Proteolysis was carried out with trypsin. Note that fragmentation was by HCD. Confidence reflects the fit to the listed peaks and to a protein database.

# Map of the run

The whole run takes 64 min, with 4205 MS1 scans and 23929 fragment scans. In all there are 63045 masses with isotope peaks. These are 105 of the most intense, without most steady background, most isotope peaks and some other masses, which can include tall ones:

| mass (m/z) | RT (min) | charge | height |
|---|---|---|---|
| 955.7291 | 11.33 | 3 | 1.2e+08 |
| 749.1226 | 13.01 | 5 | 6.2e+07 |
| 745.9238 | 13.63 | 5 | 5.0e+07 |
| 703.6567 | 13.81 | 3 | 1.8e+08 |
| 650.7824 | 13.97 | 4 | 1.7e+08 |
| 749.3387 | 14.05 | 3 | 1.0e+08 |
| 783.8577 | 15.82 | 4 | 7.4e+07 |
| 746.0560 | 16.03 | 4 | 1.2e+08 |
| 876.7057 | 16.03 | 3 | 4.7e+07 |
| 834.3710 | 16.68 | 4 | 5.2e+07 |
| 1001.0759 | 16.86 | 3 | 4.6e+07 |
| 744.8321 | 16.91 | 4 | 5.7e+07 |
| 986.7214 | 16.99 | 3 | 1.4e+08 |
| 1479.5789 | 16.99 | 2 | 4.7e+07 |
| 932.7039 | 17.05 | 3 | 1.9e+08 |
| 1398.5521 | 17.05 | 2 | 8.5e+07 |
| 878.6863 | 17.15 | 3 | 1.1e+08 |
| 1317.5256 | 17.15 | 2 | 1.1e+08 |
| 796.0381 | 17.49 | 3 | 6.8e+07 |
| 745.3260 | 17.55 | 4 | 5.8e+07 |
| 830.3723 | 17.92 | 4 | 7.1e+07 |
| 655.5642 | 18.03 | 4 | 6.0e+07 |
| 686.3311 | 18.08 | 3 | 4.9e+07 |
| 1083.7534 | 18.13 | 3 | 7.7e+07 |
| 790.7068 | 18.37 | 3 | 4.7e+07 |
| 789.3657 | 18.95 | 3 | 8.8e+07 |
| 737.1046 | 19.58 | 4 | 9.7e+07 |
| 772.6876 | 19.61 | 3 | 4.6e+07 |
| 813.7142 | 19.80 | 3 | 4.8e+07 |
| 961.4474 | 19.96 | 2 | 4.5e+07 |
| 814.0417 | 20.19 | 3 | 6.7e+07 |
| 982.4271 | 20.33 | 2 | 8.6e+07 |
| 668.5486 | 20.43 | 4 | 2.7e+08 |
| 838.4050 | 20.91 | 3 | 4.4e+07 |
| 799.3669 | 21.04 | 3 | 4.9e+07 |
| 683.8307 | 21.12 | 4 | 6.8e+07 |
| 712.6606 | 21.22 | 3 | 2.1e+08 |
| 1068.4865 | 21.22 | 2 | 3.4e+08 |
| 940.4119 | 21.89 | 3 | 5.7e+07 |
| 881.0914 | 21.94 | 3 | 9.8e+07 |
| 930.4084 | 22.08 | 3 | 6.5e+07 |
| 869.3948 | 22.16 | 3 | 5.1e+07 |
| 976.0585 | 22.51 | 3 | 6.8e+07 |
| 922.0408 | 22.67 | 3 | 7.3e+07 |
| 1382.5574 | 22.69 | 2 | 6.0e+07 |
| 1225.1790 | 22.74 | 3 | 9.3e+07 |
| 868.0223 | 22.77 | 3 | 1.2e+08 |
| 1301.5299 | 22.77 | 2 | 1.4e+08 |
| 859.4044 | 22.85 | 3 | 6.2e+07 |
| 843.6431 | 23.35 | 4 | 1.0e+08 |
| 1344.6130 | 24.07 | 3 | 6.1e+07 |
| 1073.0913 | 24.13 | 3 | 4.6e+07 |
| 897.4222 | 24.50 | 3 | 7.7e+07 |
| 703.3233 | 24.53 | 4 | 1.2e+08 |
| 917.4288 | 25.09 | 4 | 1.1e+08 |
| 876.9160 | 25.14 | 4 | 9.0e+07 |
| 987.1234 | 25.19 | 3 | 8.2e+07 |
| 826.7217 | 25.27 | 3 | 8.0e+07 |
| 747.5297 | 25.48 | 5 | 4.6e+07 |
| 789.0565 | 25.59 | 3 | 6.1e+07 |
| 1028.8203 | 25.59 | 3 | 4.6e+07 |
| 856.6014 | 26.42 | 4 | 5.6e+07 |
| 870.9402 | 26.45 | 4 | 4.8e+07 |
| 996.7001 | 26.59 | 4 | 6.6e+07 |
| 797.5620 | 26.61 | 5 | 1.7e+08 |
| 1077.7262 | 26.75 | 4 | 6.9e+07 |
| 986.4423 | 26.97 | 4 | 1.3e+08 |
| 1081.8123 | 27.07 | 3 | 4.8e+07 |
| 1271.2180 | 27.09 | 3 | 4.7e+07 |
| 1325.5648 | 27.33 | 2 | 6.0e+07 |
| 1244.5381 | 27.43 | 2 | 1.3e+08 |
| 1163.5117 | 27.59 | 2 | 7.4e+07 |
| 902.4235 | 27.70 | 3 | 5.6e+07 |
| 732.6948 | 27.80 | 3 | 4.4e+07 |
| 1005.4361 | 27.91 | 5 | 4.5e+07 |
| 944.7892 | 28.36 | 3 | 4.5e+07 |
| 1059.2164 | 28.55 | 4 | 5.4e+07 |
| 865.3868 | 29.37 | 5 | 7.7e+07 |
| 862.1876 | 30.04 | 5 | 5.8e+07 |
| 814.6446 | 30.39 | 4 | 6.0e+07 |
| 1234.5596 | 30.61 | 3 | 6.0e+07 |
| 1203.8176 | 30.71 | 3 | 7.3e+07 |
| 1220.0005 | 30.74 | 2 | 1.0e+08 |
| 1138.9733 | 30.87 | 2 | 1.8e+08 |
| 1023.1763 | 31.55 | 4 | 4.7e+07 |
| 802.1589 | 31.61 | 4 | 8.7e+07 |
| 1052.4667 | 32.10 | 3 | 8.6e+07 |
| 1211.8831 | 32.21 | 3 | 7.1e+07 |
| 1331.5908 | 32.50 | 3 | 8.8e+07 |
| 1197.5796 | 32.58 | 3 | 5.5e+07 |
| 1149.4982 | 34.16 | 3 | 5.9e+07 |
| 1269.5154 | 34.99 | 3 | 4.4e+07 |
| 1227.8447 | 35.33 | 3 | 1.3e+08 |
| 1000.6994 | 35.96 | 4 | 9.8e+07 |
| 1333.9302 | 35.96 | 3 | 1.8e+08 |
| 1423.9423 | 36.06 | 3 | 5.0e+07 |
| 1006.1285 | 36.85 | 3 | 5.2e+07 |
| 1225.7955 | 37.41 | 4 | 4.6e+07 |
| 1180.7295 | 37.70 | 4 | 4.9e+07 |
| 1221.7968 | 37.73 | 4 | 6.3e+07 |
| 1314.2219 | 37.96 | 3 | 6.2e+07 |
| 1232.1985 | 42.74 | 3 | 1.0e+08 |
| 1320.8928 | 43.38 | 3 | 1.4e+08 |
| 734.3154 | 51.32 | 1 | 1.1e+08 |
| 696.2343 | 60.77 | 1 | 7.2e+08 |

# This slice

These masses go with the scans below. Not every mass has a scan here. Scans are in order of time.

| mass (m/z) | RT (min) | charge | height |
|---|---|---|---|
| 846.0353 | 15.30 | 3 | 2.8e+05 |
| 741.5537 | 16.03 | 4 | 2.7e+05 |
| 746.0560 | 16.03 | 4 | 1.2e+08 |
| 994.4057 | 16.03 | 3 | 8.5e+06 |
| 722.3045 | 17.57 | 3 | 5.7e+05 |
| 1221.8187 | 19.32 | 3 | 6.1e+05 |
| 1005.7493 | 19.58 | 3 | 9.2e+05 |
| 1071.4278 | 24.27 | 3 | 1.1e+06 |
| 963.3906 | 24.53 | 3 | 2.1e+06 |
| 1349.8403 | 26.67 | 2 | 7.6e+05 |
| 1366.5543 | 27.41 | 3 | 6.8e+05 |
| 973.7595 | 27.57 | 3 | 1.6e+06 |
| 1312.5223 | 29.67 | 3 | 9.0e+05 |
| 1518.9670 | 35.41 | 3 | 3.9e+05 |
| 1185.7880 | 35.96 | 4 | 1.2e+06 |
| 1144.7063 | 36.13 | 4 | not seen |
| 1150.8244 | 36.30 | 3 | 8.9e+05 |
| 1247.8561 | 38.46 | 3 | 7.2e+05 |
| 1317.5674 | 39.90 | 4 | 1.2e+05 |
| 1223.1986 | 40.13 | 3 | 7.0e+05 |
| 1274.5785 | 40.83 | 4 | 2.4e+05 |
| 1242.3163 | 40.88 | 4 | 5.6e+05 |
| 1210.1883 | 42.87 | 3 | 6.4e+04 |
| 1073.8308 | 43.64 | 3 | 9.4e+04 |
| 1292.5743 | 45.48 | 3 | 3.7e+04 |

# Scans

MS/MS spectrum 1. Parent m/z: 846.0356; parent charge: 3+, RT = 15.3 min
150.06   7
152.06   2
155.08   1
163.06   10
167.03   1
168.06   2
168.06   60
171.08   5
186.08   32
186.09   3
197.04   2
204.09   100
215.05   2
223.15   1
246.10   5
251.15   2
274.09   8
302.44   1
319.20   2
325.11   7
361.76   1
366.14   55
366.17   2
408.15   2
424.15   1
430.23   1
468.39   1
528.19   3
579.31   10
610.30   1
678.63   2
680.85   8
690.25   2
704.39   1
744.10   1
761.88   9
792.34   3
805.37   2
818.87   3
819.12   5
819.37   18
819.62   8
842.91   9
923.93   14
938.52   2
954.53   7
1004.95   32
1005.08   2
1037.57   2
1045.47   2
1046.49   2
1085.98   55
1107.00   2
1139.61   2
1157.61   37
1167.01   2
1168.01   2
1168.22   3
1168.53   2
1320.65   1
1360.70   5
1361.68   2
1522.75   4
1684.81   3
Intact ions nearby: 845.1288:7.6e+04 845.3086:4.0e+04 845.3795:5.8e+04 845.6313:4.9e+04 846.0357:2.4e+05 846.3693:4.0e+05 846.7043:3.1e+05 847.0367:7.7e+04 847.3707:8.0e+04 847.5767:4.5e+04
Fragment assignments: 168.06 HexNAc-2H2O oxonium, 186.08 HexNAc-H2O oxonium, 204.09 HexNAc oxonium, 223.15 a2, 251.15 b2, 319.20 y3, 366.14 HexHexNAc oxonium, 528.19 Hex2HexNAc oxonium, 579.31 Y1++, 680.85 Y2++, 704.39 y7, 761.88 Y3++, 842.91 Y4++, 923.93 Y5++, 954.53 Y0, 1157.61 Y1, 1360.70 Y2, 1522.75 Y3, 1684.81 Y4
Best match: HLN[+1581.5551]GTITAK
Match confidence: 90%

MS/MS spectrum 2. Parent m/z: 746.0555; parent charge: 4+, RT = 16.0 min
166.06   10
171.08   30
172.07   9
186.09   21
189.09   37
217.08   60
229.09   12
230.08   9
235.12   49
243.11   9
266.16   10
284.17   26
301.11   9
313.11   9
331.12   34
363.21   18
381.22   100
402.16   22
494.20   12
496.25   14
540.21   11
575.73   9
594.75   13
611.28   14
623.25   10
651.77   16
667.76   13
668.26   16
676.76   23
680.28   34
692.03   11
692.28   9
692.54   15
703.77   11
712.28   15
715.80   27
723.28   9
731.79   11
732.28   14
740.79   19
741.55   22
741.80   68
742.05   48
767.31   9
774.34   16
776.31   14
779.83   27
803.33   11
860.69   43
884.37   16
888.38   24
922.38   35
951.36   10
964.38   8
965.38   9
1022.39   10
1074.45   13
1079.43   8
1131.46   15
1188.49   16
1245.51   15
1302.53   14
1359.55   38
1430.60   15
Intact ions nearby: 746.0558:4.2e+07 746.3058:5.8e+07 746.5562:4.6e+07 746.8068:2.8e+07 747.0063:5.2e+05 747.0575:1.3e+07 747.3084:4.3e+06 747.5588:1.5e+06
Fragment assignments: 172.07 int. GGG, 186.09 int. NA, 189.09 a2, 217.08 b2, 229.09 int. GGGG, 230.08 int. DN, 235.12 int. PH, 243.11 int. NAG, 266.16 y2-H2O, 284.17 y2, 301.11 int. DNA, 313.11 b3-H2O, 331.12 b3, 363.21 y3-H2O, 381.22 y3, 402.16 b4, 496.25 y4, 594.75 y11++, 611.28 y5, 623.25 y12++, 651.77 y13++, 667.76 b17-H2O++, 668.26 b17-H2O++ isotope, 676.76 b17++, 680.28 y14++, 692.03 y33++++, 692.28 y33++++ isotope, 692.54 y33++++ 2nd isotope, 703.77 b18-NH3++, 712.28 b18++, 715.80 y15++, 731.79 b19-H2O++, 732.28 b19-NH3++, 740.79 b19++, 741.55 prec-H2O++++, 741.80 prec-NH3++++, 742.05 prec-NH3++++ isotope, 767.31 b20-H2O++, 774.34 y6, 776.31 b20++, 779.83 y17++, 803.33 y29+++, 860.69 y31+++, 884.37 y32+++, 888.38 y7, 922.38 y33+++, 1074.45 y9, 1131.46 y10, 1188.49 y11, 1245.51 y12, 1302.53 y13, 1359.55 y14, 1430.60 y15
Best match: TDNAGDQHGGGGGGGGGAGAAGGGGGGENYDDPHK
Match confidence: 99%

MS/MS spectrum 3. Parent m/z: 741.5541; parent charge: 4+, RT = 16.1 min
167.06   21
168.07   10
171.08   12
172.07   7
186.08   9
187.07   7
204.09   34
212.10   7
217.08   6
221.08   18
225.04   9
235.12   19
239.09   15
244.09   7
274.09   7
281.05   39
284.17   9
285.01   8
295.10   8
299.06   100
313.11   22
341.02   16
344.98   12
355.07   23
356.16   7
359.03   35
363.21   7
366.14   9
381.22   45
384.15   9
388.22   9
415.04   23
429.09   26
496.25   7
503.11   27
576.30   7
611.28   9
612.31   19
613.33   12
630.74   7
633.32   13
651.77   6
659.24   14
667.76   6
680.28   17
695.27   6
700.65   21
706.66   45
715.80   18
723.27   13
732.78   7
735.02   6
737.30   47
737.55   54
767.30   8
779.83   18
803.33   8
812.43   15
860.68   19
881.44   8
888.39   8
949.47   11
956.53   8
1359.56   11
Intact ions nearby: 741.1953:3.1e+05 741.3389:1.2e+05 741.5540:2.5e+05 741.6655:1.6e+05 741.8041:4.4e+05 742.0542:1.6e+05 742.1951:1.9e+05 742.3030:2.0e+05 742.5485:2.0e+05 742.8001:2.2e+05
Fragment assignments: 171.08 a2, 172.07 int. GGG, 244.09 int. AGD, 284.17 y2, 295.10 b3-H2O, 313.11 b3, 356.16 a4, 363.21 y3-H2O, 366.14 b4-H2O, 381.22 y3, 384.15 b4, 496.25 y4, 611.28 y5, 630.74 b16-NH3++, 651.77 y13++, 659.24 b17-NH3++, 667.76 b17++, 680.28 y14++, 715.80 y15++, 723.27 b19-NH3++, 737.30 prec-NH3++++, 737.55 prec-NH3++++ isotope, 767.30 b20++, 779.83 y17++, 803.33 y29+++, 860.68 y31+++, 888.39 y7, 1359.56 y14
Best match: T[-18.0106]DNAGDQHGGGGGGGGGAGAAGGGGGGENYDDPHK
Match confidence: 20%
Competing matches: TD[-18.0106]NAGDQHGGGGGGGGGAGAAGGGGGGENYDDPHK, probability 15%; none of these, probability 65%

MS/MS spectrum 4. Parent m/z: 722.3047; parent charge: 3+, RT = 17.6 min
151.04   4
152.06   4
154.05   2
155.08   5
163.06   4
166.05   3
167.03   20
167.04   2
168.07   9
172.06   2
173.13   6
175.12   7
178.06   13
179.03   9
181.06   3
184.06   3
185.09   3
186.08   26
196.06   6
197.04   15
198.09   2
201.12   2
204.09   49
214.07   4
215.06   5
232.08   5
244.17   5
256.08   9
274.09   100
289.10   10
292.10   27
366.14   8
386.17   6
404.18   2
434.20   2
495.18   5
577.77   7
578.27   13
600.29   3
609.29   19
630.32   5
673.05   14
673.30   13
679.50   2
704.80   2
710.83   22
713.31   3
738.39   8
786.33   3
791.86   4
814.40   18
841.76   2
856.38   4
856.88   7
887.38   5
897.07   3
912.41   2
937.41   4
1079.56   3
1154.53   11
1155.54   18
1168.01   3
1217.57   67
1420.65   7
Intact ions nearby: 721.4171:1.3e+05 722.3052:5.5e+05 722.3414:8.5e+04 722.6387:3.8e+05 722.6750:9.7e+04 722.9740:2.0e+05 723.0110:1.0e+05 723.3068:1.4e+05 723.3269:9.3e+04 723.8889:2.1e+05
Fragment assignments: -
Best match: no confident match

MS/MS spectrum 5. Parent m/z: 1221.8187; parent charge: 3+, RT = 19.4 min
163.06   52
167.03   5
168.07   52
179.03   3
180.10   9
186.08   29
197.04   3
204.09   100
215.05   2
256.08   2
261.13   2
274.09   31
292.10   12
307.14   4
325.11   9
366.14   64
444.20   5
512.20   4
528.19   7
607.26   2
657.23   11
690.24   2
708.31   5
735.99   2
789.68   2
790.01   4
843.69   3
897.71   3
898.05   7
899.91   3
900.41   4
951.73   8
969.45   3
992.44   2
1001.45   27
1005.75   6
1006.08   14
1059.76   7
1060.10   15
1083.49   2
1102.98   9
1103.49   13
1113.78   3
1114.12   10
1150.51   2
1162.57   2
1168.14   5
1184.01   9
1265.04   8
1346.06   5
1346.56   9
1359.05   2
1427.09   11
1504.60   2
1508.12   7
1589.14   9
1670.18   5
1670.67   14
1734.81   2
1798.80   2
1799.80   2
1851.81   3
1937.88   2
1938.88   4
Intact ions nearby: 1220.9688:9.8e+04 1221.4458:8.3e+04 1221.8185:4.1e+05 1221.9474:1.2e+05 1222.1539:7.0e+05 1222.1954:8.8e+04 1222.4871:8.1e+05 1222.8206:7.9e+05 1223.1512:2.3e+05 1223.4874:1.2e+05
Fragment assignments: 168.07 HexNAc-2H2O oxonium, 186.08 HexNAc-H2O oxonium, 204.09 HexNAc oxonium, 261.13 b2, 307.14 y2, 366.14 HexHexNAc oxonium, 444.20 y3, 528.19 Hex2HexNAc oxonium, 607.26 y4, 708.31 y5, 789.68 Y3+++, 790.01 Y3+++ isotope, 843.69 Y4+++, 897.71 Y5+++, 898.05 Y5+++ isotope, 899.91 Y0++, 900.41 Y0++ isotope, 1001.45 Y1++, 1102.98 Y2++, 1103.49 Y2++ isotope, 1184.01 Y3++, 1265.04 Y4++, 1346.06 Y5++, 1346.56 Y5++ isotope, 1798.80 Y0, 1799.80 Y0 isotope
Best match: LM[+15.9949]STEASQNITYHC[+57.0215]K plus an N-glycan near 1865 Da; its composition is open
Match confidence: 90%

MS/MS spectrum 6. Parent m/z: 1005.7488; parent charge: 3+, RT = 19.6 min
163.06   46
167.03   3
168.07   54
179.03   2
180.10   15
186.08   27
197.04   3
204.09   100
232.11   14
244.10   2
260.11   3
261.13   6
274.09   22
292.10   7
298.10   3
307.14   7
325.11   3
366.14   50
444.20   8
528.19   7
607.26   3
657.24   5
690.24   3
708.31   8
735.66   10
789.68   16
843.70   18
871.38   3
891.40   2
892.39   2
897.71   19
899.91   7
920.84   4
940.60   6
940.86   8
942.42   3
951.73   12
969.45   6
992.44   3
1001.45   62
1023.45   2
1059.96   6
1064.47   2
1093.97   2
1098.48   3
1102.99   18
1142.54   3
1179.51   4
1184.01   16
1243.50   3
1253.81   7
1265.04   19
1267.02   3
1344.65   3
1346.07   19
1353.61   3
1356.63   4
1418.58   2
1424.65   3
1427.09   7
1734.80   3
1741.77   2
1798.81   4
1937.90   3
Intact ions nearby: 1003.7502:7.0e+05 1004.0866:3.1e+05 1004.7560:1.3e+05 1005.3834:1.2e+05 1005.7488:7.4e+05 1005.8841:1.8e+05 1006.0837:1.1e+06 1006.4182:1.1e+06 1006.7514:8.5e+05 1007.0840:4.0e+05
Fragment assignments: 168.07 HexNAc-2H2O oxonium, 186.08 HexNAc-H2O oxonium, 204.09 HexNAc oxonium, 261.13 b2, 298.10 int. HC[+57.0215], 307.14 y2, 366.14 HexHexNAc oxonium, 444.20 y3, 528.19 Hex2HexNAc oxonium, 607.26 y4, 708.31 y5, 735.66 Y2+++, 789.68 Y3+++, 843.70 Y4+++, 897.71 Y5+++, 899.91 Y0++, 1001.45 Y1++, 1102.99 Y2++, 1184.01 Y3++, 1265.04 Y4++, 1346.07 Y5++, 1798.81 Y0
Best match: LM[+15.9949]STEASQNITYHC[+57.0215]K with an N-glycan of about 1216 Da, composition not settled
Match confidence: 90%

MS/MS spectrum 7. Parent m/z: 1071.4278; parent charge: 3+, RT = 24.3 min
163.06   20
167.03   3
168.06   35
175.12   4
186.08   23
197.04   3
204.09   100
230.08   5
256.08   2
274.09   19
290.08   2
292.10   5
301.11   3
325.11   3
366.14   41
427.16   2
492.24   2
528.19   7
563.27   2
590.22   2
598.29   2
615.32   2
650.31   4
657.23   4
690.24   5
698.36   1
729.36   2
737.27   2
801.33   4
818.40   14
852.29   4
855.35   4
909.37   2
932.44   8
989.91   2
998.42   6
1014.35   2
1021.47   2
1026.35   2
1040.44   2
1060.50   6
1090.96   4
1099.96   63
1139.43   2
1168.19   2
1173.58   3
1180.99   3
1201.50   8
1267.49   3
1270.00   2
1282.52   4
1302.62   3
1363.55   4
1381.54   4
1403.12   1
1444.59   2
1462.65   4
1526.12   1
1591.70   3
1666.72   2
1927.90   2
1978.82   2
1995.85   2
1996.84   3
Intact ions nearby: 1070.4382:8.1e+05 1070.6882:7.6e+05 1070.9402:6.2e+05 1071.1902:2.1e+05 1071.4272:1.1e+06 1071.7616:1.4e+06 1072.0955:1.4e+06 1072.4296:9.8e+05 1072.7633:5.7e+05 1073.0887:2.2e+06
Fragment assignments: 168.06 HexNAc-2H2O oxonium, 175.12 y1, 186.08 HexNAc-H2O oxonium, 204.09 HexNAc oxonium, 230.08 b2, 290.08 int. EC[+57.0215], 301.11 b3, 366.14 HexHexNAc oxonium, 427.16 b5-H2O, 528.19 Hex2HexNAc oxonium, 590.22 b6-H2O, 598.29 y6-NH3, 615.32 y6, 729.36 y7, 737.27 b7, 801.33 Y2+++, 855.35 Y3+++, 909.37 Y4+++, 998.42 Y0++, 1026.35 b9, 1099.96 Y1++, 1139.43 b10, 1201.50 Y2++, 1267.49 b11, 1282.52 Y3++, 1363.55 Y4++, 1381.54 b12, 1444.59 Y5++, 1995.85 Y0
Best match: NDAGSYEC[+57.0215]EIQNPASANR with an N-glycan of about 1216 Da, composition not settled
Match confidence: 90%

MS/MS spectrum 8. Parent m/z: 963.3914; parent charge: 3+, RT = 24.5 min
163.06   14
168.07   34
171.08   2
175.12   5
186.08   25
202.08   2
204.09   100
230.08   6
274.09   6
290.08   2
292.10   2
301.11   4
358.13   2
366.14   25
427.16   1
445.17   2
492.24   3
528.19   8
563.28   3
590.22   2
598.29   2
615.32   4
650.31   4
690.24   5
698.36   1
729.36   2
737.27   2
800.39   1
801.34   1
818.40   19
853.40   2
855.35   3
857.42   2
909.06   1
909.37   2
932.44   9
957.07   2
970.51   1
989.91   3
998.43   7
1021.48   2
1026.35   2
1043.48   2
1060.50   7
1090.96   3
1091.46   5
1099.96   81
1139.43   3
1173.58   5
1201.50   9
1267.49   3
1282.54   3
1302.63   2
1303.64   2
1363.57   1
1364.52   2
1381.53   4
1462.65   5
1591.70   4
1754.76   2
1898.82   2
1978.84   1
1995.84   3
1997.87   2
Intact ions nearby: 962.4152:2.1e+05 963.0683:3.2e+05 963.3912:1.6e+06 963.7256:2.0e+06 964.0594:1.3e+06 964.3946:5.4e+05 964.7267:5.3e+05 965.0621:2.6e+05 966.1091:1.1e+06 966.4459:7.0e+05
Fragment assignments: 168.07 HexNAc-2H2O oxonium, 175.12 y1, 186.08 HexNAc-H2O oxonium, 202.08 a2, 204.09 HexNAc oxonium, 230.08 b2, 290.08 int. EC[+57.0215], 301.11 b3, 358.13 b4, 366.14 HexHexNAc oxonium, 427.16 b5-H2O, 445.17 b5, 528.19 Hex2HexNAc oxonium, 590.22 b6-H2O, 598.29 y6-NH3, 615.32 y6, 729.36 y7, 737.27 b7, 801.34 Y2+++, 855.35 Y3+++, 857.42 y8, 909.37 Y4+++, 970.51 y9, 998.43 Y0++, 1026.35 b9, 1099.96 Y1++, 1139.43 b10, 1201.50 Y2++, 1267.49 b11, 1282.54 Y3++, 1363.57 Y4++, 1381.53 b12, 1995.84 Y0
Best match: NDAGSYEC[+57.0215]EIQNPASANR plus an N-glycan near 892 Da; its composition is open
Match confidence: 90%

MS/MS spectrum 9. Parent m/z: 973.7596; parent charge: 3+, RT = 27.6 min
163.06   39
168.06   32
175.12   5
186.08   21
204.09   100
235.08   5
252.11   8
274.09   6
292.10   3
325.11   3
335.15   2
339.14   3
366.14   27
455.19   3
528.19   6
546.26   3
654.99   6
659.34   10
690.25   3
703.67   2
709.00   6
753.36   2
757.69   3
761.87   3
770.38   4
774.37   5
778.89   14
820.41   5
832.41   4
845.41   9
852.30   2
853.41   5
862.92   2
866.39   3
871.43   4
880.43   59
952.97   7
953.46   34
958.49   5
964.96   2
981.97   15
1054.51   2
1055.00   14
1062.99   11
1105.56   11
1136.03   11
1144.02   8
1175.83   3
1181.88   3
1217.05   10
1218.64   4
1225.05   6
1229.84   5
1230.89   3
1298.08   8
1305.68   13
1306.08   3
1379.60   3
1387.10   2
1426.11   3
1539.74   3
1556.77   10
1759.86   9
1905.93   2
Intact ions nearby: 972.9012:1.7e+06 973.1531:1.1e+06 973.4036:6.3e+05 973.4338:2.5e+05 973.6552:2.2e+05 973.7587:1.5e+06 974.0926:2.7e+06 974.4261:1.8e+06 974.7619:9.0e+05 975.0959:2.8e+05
Fragment assignments: 168.06 HexNAc-2H2O oxonium, 175.12 y1, 186.08 HexNAc-H2O oxonium, 204.09 HexNAc oxonium, 235.08 b2-NH3, 252.11 b2, 339.14 b3, 366.14 HexHexNAc oxonium, 528.19 Hex2HexNAc oxonium, 546.26 y4, 654.99 Y2+++, 659.34 y5, 703.67 Y2+Fuc+++, 709.00 Y3+++, 774.37 y6, 778.89 Y0++, 845.41 y7, 880.43 b8-H2O, 953.46 Y1+Fuc++, 958.49 y8, 981.97 Y2++, 1055.00 Y2+Fuc++, 1062.99 Y3++, 1105.56 y9, 1144.02 Y4++, 1218.64 y10, 1225.05 Y5++, 1305.68 y11, 1556.77 Y0, 1759.86 Y1, 1905.93 Y1+Fuc
Best match: NHSIFLADINQER with an N-glycan of about 1362 Da, composition not settled
Match confidence: 90%

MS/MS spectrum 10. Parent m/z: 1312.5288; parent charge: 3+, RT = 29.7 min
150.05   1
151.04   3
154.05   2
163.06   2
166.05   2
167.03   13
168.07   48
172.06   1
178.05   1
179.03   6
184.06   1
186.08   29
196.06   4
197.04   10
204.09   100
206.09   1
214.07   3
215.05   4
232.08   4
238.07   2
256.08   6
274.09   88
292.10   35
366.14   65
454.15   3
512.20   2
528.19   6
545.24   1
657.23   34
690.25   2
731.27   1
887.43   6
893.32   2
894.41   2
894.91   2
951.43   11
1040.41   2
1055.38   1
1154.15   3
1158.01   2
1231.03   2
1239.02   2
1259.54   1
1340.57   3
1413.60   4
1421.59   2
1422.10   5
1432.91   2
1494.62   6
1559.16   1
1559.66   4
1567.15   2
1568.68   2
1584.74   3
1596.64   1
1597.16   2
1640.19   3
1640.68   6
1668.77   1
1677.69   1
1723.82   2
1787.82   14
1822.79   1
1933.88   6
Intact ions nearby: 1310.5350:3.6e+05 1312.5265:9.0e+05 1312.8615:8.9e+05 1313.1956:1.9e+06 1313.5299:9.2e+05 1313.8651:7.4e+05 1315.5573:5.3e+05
Fragment assignments: -
Best match: unidentified

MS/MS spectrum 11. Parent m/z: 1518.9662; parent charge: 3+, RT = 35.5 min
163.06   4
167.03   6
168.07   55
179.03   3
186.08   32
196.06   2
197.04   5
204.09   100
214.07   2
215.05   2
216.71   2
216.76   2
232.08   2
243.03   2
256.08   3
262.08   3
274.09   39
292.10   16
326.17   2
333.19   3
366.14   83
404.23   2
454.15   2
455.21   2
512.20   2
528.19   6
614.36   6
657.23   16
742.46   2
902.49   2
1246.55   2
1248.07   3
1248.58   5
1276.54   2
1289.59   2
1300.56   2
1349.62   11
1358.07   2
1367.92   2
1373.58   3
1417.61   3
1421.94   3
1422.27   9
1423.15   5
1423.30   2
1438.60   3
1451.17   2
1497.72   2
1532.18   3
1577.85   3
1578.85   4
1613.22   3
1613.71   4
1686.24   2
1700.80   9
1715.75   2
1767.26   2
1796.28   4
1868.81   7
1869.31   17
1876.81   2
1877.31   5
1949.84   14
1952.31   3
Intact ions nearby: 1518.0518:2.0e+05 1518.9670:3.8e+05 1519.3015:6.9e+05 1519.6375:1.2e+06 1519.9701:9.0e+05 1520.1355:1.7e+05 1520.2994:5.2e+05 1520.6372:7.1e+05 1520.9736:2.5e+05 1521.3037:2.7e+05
Fragment assignments: 168.07 HexNAc-2H2O oxonium, 186.08 HexNAc-H2O oxonium, 204.09 HexNAc oxonium, 262.08 b2, 274.09 NeuAc-H2O oxonium, 292.10 NeuAc oxonium, 326.17 int. PLD, 333.19 y2, 366.14 HexHexNAc oxonium, 404.23 y3, 455.21 int. PLDE, 512.20 HexHexNAcFuc oxonium, 528.19 Hex2HexNAc oxonium, 614.36 y5, 657.23 HexHexNAcNeuAc oxonium, 742.46 y6, 902.49 y7, 1248.07 Y0++, 1248.58 Y0++ isotope, 1349.62 Y1++, 1532.18 Y3++
Best match: TC[+57.0215]PLDEFQC[+57.0215]N[+2059.7349]NTLC[+57.0215]KPLAWK
Match confidence: 90%

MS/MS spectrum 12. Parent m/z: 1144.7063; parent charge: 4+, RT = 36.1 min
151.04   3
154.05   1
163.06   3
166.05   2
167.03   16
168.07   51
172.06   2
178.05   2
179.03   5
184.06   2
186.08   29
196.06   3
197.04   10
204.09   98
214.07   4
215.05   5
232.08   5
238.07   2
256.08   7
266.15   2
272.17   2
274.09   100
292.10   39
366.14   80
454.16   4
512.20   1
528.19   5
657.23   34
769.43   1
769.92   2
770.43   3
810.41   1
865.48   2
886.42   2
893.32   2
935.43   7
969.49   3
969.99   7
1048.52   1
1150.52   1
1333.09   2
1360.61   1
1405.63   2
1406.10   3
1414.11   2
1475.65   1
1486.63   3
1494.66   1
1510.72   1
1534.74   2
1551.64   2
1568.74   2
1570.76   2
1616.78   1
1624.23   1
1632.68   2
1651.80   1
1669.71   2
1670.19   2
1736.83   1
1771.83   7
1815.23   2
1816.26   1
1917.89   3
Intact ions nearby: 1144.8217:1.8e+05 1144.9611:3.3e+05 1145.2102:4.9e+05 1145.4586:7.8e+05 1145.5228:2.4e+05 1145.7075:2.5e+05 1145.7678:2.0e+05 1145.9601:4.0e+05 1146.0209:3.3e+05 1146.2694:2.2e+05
Fragment assignments: -
Best match: unidentified

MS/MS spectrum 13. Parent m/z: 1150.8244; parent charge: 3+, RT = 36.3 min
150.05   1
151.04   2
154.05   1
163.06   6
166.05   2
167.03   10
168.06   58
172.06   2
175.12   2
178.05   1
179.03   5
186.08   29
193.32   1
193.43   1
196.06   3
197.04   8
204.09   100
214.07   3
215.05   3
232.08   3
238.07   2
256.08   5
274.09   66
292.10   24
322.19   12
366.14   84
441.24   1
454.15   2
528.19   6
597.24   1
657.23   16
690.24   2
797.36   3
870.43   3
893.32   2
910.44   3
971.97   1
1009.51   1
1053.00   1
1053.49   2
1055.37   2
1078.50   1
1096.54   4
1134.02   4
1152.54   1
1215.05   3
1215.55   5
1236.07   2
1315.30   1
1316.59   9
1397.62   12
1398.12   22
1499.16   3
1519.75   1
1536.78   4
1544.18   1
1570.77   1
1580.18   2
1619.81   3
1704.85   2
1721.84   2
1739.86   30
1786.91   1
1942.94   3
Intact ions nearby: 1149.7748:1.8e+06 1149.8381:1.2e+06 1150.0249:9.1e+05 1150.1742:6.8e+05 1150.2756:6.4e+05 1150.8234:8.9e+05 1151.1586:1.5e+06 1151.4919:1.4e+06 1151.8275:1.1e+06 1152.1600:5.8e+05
Fragment assignments: 168.06 HexNAc-2H2O oxonium, 175.12 y1, 186.08 HexNAc-H2O oxonium, 204.09 HexNAc oxonium, 274.09 NeuAc-H2O oxonium, 292.10 NeuAc oxonium, 322.19 y2, 366.14 HexHexNAc oxonium, 441.24 b4, 528.19 Hex2HexNAc oxonium, 597.24 y4, 657.23 HexHexNAcNeuAc oxonium, 797.36 y6, 870.43 Y1++, 910.44 y7, 971.97 Y2++, 1009.51 y8, 1053.00 Y3++, 1053.49 Y3++ isotope, 1096.54 y9, 1134.02 Y4++, 1215.05 Y5++, 1215.55 Y5++ isotope, 1536.78 Y0, 1739.86 Y1, 1942.94 Y2
Best match: VQN[+1913.6770]VSVLSIC[+57.0215]DFR
Match confidence: 90%

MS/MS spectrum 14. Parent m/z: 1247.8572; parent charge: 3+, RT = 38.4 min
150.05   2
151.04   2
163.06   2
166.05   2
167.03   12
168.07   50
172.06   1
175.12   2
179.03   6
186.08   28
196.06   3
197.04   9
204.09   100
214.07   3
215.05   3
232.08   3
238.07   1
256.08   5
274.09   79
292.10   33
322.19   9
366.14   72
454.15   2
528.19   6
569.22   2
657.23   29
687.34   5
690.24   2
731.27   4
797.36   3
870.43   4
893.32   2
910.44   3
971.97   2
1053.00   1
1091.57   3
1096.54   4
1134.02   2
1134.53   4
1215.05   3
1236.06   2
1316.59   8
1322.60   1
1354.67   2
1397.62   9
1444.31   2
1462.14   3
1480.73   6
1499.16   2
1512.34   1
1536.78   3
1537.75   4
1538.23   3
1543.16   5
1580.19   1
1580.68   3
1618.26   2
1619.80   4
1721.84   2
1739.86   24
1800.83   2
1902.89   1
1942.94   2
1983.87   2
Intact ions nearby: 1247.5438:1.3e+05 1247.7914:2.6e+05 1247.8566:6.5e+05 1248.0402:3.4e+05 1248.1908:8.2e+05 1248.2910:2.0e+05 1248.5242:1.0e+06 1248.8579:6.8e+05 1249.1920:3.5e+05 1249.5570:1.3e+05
Fragment assignments: 168.07 HexNAc-2H2O oxonium, 175.12 y1, 186.08 HexNAc-H2O oxonium, 204.09 HexNAc oxonium, 274.09 NeuAc-H2O oxonium, 292.10 NeuAc oxonium, 322.19 y2, 366.14 HexHexNAc oxonium, 528.19 Hex2HexNAc oxonium, 657.23 HexHexNAcNeuAc oxonium, 797.36 y6, 870.43 Y1++, 910.44 y7, 971.97 Y2++, 1053.00 Y3++, 1096.54 y9, 1134.02 Y4++, 1134.53 Y4++ isotope, 1215.05 Y5++, 1536.78 Y0, 1739.86 Y1, 1942.94 Y2
Best match: VQN[+2204.7724]VSVLSIC[+57.0215]DFR
Match confidence: 90%

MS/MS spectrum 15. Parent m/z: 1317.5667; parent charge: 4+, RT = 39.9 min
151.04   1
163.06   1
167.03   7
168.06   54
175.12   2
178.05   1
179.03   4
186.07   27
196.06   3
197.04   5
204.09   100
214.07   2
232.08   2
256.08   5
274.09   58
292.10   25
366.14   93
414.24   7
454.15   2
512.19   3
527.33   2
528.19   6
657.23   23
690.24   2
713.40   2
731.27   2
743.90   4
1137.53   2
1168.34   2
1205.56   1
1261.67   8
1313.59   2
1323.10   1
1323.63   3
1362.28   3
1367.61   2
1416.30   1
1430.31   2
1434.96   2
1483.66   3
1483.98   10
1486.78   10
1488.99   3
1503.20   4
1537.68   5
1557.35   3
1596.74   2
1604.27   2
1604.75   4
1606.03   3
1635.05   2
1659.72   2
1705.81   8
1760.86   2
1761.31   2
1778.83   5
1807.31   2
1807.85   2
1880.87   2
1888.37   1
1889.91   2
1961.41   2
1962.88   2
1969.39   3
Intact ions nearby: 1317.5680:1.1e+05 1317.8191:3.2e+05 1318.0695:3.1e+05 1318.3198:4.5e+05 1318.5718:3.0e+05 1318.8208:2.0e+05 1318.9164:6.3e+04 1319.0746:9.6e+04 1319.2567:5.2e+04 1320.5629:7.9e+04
Fragment assignments: 168.06 HexNAc-2H2O oxonium, 175.12 y1, 186.07 HexNAc-H2O oxonium, 204.09 HexNAc oxonium, 274.09 NeuAc-H2O oxonium, 292.10 NeuAc oxonium, 366.14 HexHexNAc oxonium, 414.24 y4, 512.19 HexHexNAcFuc oxonium, 527.33 y5, 528.19 Hex2HexNAc oxonium, 657.23 HexHexNAcNeuAc oxonium, 713.40 y6, 743.90 y15++, 1137.53 Y1+++, 1261.67 y12, 1486.78 y15, 1778.83 Y1+Fuc++, 1807.31 Y2++, 1969.39 Y4++
Best match: FN[+2059.7349]STLGPSEEQEESWPGAPGGLSHWLPAAR
Match confidence: 90%

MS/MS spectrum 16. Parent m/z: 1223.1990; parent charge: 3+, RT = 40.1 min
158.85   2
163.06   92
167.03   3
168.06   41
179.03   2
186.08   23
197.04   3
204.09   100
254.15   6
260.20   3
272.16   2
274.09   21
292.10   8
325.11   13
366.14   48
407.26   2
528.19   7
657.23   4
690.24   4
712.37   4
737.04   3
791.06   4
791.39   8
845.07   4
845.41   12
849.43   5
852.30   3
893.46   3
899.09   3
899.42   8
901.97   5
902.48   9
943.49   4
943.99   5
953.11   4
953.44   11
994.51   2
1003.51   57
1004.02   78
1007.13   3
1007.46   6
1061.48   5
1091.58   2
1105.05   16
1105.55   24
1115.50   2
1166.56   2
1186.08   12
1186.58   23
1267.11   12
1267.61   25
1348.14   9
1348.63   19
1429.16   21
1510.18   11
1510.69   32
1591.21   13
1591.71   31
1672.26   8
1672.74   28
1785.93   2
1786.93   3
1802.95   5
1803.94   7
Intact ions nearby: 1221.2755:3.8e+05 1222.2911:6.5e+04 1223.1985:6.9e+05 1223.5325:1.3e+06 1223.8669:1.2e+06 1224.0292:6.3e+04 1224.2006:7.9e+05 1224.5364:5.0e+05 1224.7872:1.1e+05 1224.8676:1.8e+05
Fragment assignments: 168.06 HexNAc-2H2O oxonium, 186.08 HexNAc-H2O oxonium, 204.09 HexNAc oxonium, 254.15 b3-H2O, 260.20 y2, 272.16 b3, 366.14 HexHexNAc oxonium, 407.26 y3, 528.19 Hex2HexNAc oxonium, 712.37 y6, 737.04 Y2+++, 791.06 Y3+++, 791.39 Y3+++ isotope, 845.07 Y4+++, 849.43 y7, 899.09 Y5+++, 899.42 Y5+++ isotope, 901.97 Y0++, 902.48 Y0++ isotope, 1003.51 Y1++, 1004.02 Y1++ isotope, 1091.58 b10, 1105.05 Y2++, 1105.55 Y2++ isotope, 1186.08 Y3++, 1186.58 Y3++ isotope, 1267.11 Y4++, 1267.61 Y4++ isotope, 1348.14 Y5++, 1348.63 Y5++ isotope, 1802.95 Y0, 1803.94 Y0 isotope
Best match: LSALDNLLNHSSMFLK, glycosylated (about 1865 Da of glycan, composition uncertain)
Match confidence: 90%

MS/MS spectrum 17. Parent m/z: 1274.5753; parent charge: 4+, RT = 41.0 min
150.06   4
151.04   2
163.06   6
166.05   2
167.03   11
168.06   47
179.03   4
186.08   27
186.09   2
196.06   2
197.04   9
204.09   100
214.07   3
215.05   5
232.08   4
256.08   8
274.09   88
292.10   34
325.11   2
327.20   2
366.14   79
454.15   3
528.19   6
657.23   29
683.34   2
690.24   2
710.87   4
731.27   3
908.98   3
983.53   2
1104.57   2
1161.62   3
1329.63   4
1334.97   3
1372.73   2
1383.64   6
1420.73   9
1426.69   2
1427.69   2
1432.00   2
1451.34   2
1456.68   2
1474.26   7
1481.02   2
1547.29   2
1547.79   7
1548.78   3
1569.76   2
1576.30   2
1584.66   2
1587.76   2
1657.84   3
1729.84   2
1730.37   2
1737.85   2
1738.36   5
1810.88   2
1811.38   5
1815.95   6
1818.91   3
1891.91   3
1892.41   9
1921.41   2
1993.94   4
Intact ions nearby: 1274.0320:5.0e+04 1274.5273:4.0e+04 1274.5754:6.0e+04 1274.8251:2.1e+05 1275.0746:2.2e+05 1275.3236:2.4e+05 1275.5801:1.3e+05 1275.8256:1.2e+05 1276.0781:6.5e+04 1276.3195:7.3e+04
Fragment assignments: -
Best match: no peptide assigned

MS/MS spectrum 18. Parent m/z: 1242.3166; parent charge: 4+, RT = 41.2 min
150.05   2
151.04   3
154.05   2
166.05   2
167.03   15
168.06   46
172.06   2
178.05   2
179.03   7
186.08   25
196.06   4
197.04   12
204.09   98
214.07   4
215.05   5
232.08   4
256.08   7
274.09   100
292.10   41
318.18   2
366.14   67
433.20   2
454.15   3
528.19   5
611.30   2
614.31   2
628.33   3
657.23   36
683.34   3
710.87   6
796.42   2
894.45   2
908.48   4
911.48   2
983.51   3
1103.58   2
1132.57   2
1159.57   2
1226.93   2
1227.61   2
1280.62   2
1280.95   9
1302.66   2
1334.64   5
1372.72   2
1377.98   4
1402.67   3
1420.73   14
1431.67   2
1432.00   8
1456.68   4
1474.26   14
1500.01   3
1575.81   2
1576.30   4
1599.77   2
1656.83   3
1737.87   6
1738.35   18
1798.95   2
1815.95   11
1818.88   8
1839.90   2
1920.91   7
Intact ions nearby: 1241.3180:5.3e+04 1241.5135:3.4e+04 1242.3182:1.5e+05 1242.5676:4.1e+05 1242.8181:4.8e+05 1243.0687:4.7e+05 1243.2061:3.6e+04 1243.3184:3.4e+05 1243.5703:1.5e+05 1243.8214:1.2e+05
Fragment assignments: 168.06 HexNAc-2H2O oxonium, 186.08 HexNAc-H2O oxonium, 204.09 HexNAc oxonium, 274.09 NeuAc-H2O oxonium, 292.10 NeuAc oxonium, 318.18 y3, 366.14 HexHexNAc oxonium, 433.20 y4, 528.19 Hex2HexNAc oxonium, 611.30 b6-NH3, 628.33 b6, 657.23 HexHexNAcNeuAc oxonium, 683.34 y6, 710.87 y13++, 796.42 y7, 908.48 y17++, 911.48 b9-H2O, 1372.72 Y0++, 1420.73 y13, 1474.26 Y1++, 1575.81 Y2++, 1576.30 Y2++ isotope, 1656.83 Y3++, 1815.95 y17, 1818.88 Y5++
Best match: IADTNITSIPQGLPPSLTELHLDGNK with an N-glycan of about 2222 Da, composition not settled
Match confidence: 90%

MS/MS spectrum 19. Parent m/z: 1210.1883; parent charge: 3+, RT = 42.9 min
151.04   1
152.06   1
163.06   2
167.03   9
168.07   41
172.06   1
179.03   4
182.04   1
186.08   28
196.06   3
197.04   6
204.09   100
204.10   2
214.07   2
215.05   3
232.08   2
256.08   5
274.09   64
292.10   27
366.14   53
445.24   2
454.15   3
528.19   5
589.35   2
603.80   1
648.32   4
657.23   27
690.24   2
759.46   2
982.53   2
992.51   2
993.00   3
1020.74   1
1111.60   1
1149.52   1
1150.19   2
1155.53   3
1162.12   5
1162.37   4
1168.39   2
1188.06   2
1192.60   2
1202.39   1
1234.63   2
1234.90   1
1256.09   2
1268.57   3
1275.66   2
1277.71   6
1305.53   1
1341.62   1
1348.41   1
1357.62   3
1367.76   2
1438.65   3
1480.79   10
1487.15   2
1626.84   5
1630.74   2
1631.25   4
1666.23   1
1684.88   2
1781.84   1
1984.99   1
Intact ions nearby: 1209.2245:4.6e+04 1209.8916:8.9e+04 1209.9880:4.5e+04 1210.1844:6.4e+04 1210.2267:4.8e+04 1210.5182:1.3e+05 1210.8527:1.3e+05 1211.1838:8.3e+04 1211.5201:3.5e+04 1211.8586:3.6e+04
Fragment assignments: -
Best match: unassigned

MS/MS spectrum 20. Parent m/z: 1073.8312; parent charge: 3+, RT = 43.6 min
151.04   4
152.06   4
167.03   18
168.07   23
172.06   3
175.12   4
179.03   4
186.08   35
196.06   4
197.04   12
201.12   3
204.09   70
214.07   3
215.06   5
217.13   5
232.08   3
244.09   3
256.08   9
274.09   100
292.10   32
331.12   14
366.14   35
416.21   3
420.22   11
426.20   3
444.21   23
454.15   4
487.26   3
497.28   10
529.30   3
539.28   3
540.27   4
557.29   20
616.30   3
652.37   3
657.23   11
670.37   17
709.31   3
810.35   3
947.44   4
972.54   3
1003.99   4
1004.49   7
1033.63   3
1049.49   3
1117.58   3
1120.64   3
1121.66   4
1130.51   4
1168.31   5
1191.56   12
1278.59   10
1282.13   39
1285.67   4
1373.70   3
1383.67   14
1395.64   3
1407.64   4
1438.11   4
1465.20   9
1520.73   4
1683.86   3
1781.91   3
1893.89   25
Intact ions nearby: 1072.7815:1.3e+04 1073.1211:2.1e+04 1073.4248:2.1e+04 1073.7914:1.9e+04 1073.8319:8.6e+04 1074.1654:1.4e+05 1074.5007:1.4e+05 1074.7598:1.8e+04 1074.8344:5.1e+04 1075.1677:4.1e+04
Fragment assignments: 168.07 HexNAc-2H2O oxonium, 175.12 y1, 186.08 HexNAc-H2O oxonium, 204.09 HexNAc oxonium, 244.09 int. DQ, 274.09 NeuAc-H2O oxonium, 292.10 NeuAc oxonium, 331.12 b3, 366.14 HexHexNAc oxonium, 416.21 a4, 420.22 y4, 426.20 b4-H2O, 444.21 b4, 487.26 int. LPFE, 529.30 a5, 539.28 b5-H2O, 540.27 b5-NH3, 557.29 b5, 616.30 int. PFELE, 652.37 b6-H2O, 657.23 HexHexNAcNeuAc oxonium, 670.37 b6, 709.31 y7, 810.35 y8, 947.44 y18++, 1003.99 y19++, 1004.49 y19++ isotope, 1191.56 y12, 1278.59 y13, 1282.13 Y0++, 1285.67 b11, 1383.67 Y1++, 1407.64 y14, 1520.73 y15, 1893.89 y18
Best match: SDQLILPFELESPNVATSSDSGTR + O-linked sugar of composition HexNAc1Hex1NeuAc1 (+656.228 Da) (site open)
Match confidence: 90%

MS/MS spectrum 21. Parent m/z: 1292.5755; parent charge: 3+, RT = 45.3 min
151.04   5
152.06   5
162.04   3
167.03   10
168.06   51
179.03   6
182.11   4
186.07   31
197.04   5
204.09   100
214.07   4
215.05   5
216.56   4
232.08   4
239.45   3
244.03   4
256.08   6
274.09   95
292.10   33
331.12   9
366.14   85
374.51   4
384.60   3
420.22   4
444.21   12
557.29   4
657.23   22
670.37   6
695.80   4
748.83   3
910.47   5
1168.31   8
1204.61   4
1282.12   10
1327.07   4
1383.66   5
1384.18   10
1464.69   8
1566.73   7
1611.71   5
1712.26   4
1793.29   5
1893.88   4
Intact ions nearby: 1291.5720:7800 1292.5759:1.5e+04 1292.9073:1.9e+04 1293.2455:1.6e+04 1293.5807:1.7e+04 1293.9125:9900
Fragment assignments: -
Best match: unidentified

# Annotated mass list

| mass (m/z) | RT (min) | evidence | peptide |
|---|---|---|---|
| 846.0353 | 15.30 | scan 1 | HLN[+1581.5551]GTITAK |
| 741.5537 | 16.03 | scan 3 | T[-18.0106]DNAGDQHGGGGGGGGGAGAAGGGGGGENYDDPHK (only a guess) |
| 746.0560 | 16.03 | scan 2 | TDNAGDQHGGGGGGGGGAGAAGGGGGGENYDDPHK |
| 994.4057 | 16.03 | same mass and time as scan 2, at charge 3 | TDNAGDQHGGGGGGGGGAGAAGGGGGGENYDDPHK |
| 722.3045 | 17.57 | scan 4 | unassigned |
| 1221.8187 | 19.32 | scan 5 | LM[+15.9949]STEASQNITYHC[+57.0215]K carrying about 1865 Da of N-glycan of unsettled composition |
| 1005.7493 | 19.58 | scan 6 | LM[+15.9949]STEASQNITYHC[+57.0215]K with an N-glycan of about 1216 Da, composition not settled |
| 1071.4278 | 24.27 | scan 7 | NDAGSYEC[+57.0215]EIQNPASANR carrying about 1216 Da of N-glycan of unsettled composition |
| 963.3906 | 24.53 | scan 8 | NDAGSYEC[+57.0215]EIQNPASANR with an N-glycan of about 892 Da, composition not settled |
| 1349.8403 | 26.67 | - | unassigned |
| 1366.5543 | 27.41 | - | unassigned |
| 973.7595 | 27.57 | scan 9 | NHSIFLADINQER, glycosylated (about 1362 Da of glycan, composition uncertain) |
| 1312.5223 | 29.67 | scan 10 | unassigned |
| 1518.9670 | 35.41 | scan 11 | TC[+57.0215]PLDEFQC[+57.0215]N[+2059.7349]NTLC[+57.0215]KPLAWK |
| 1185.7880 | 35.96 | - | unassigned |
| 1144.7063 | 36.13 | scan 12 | unassigned |
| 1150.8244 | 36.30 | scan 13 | VQN[+1913.6770]VSVLSIC[+57.0215]DFR |
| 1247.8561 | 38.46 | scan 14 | VQN[+2204.7724]VSVLSIC[+57.0215]DFR |
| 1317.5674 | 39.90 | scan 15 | FN[+2059.7349]STLGPSEEQEESWPGAPGGLSHWLPAAR |
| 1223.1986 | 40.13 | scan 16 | LSALDNLLNHSSMFLK plus an N-glycan near 1865 Da; its composition is open |
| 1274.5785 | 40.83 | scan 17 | unassigned |
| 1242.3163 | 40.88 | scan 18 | IADTNITSIPQGLPPSLTELHLDGNK carrying about 2222 Da of N-glycan of unsettled composition |
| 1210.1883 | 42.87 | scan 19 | unassigned |
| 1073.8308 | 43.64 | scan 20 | SDQLILPFELESPNVATSSDSGTR, carrying O-linked sugar of composition HexNAc1Hex1NeuAc1 (+656.228 Da) at an undetermined site |
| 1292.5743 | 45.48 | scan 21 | unassigned |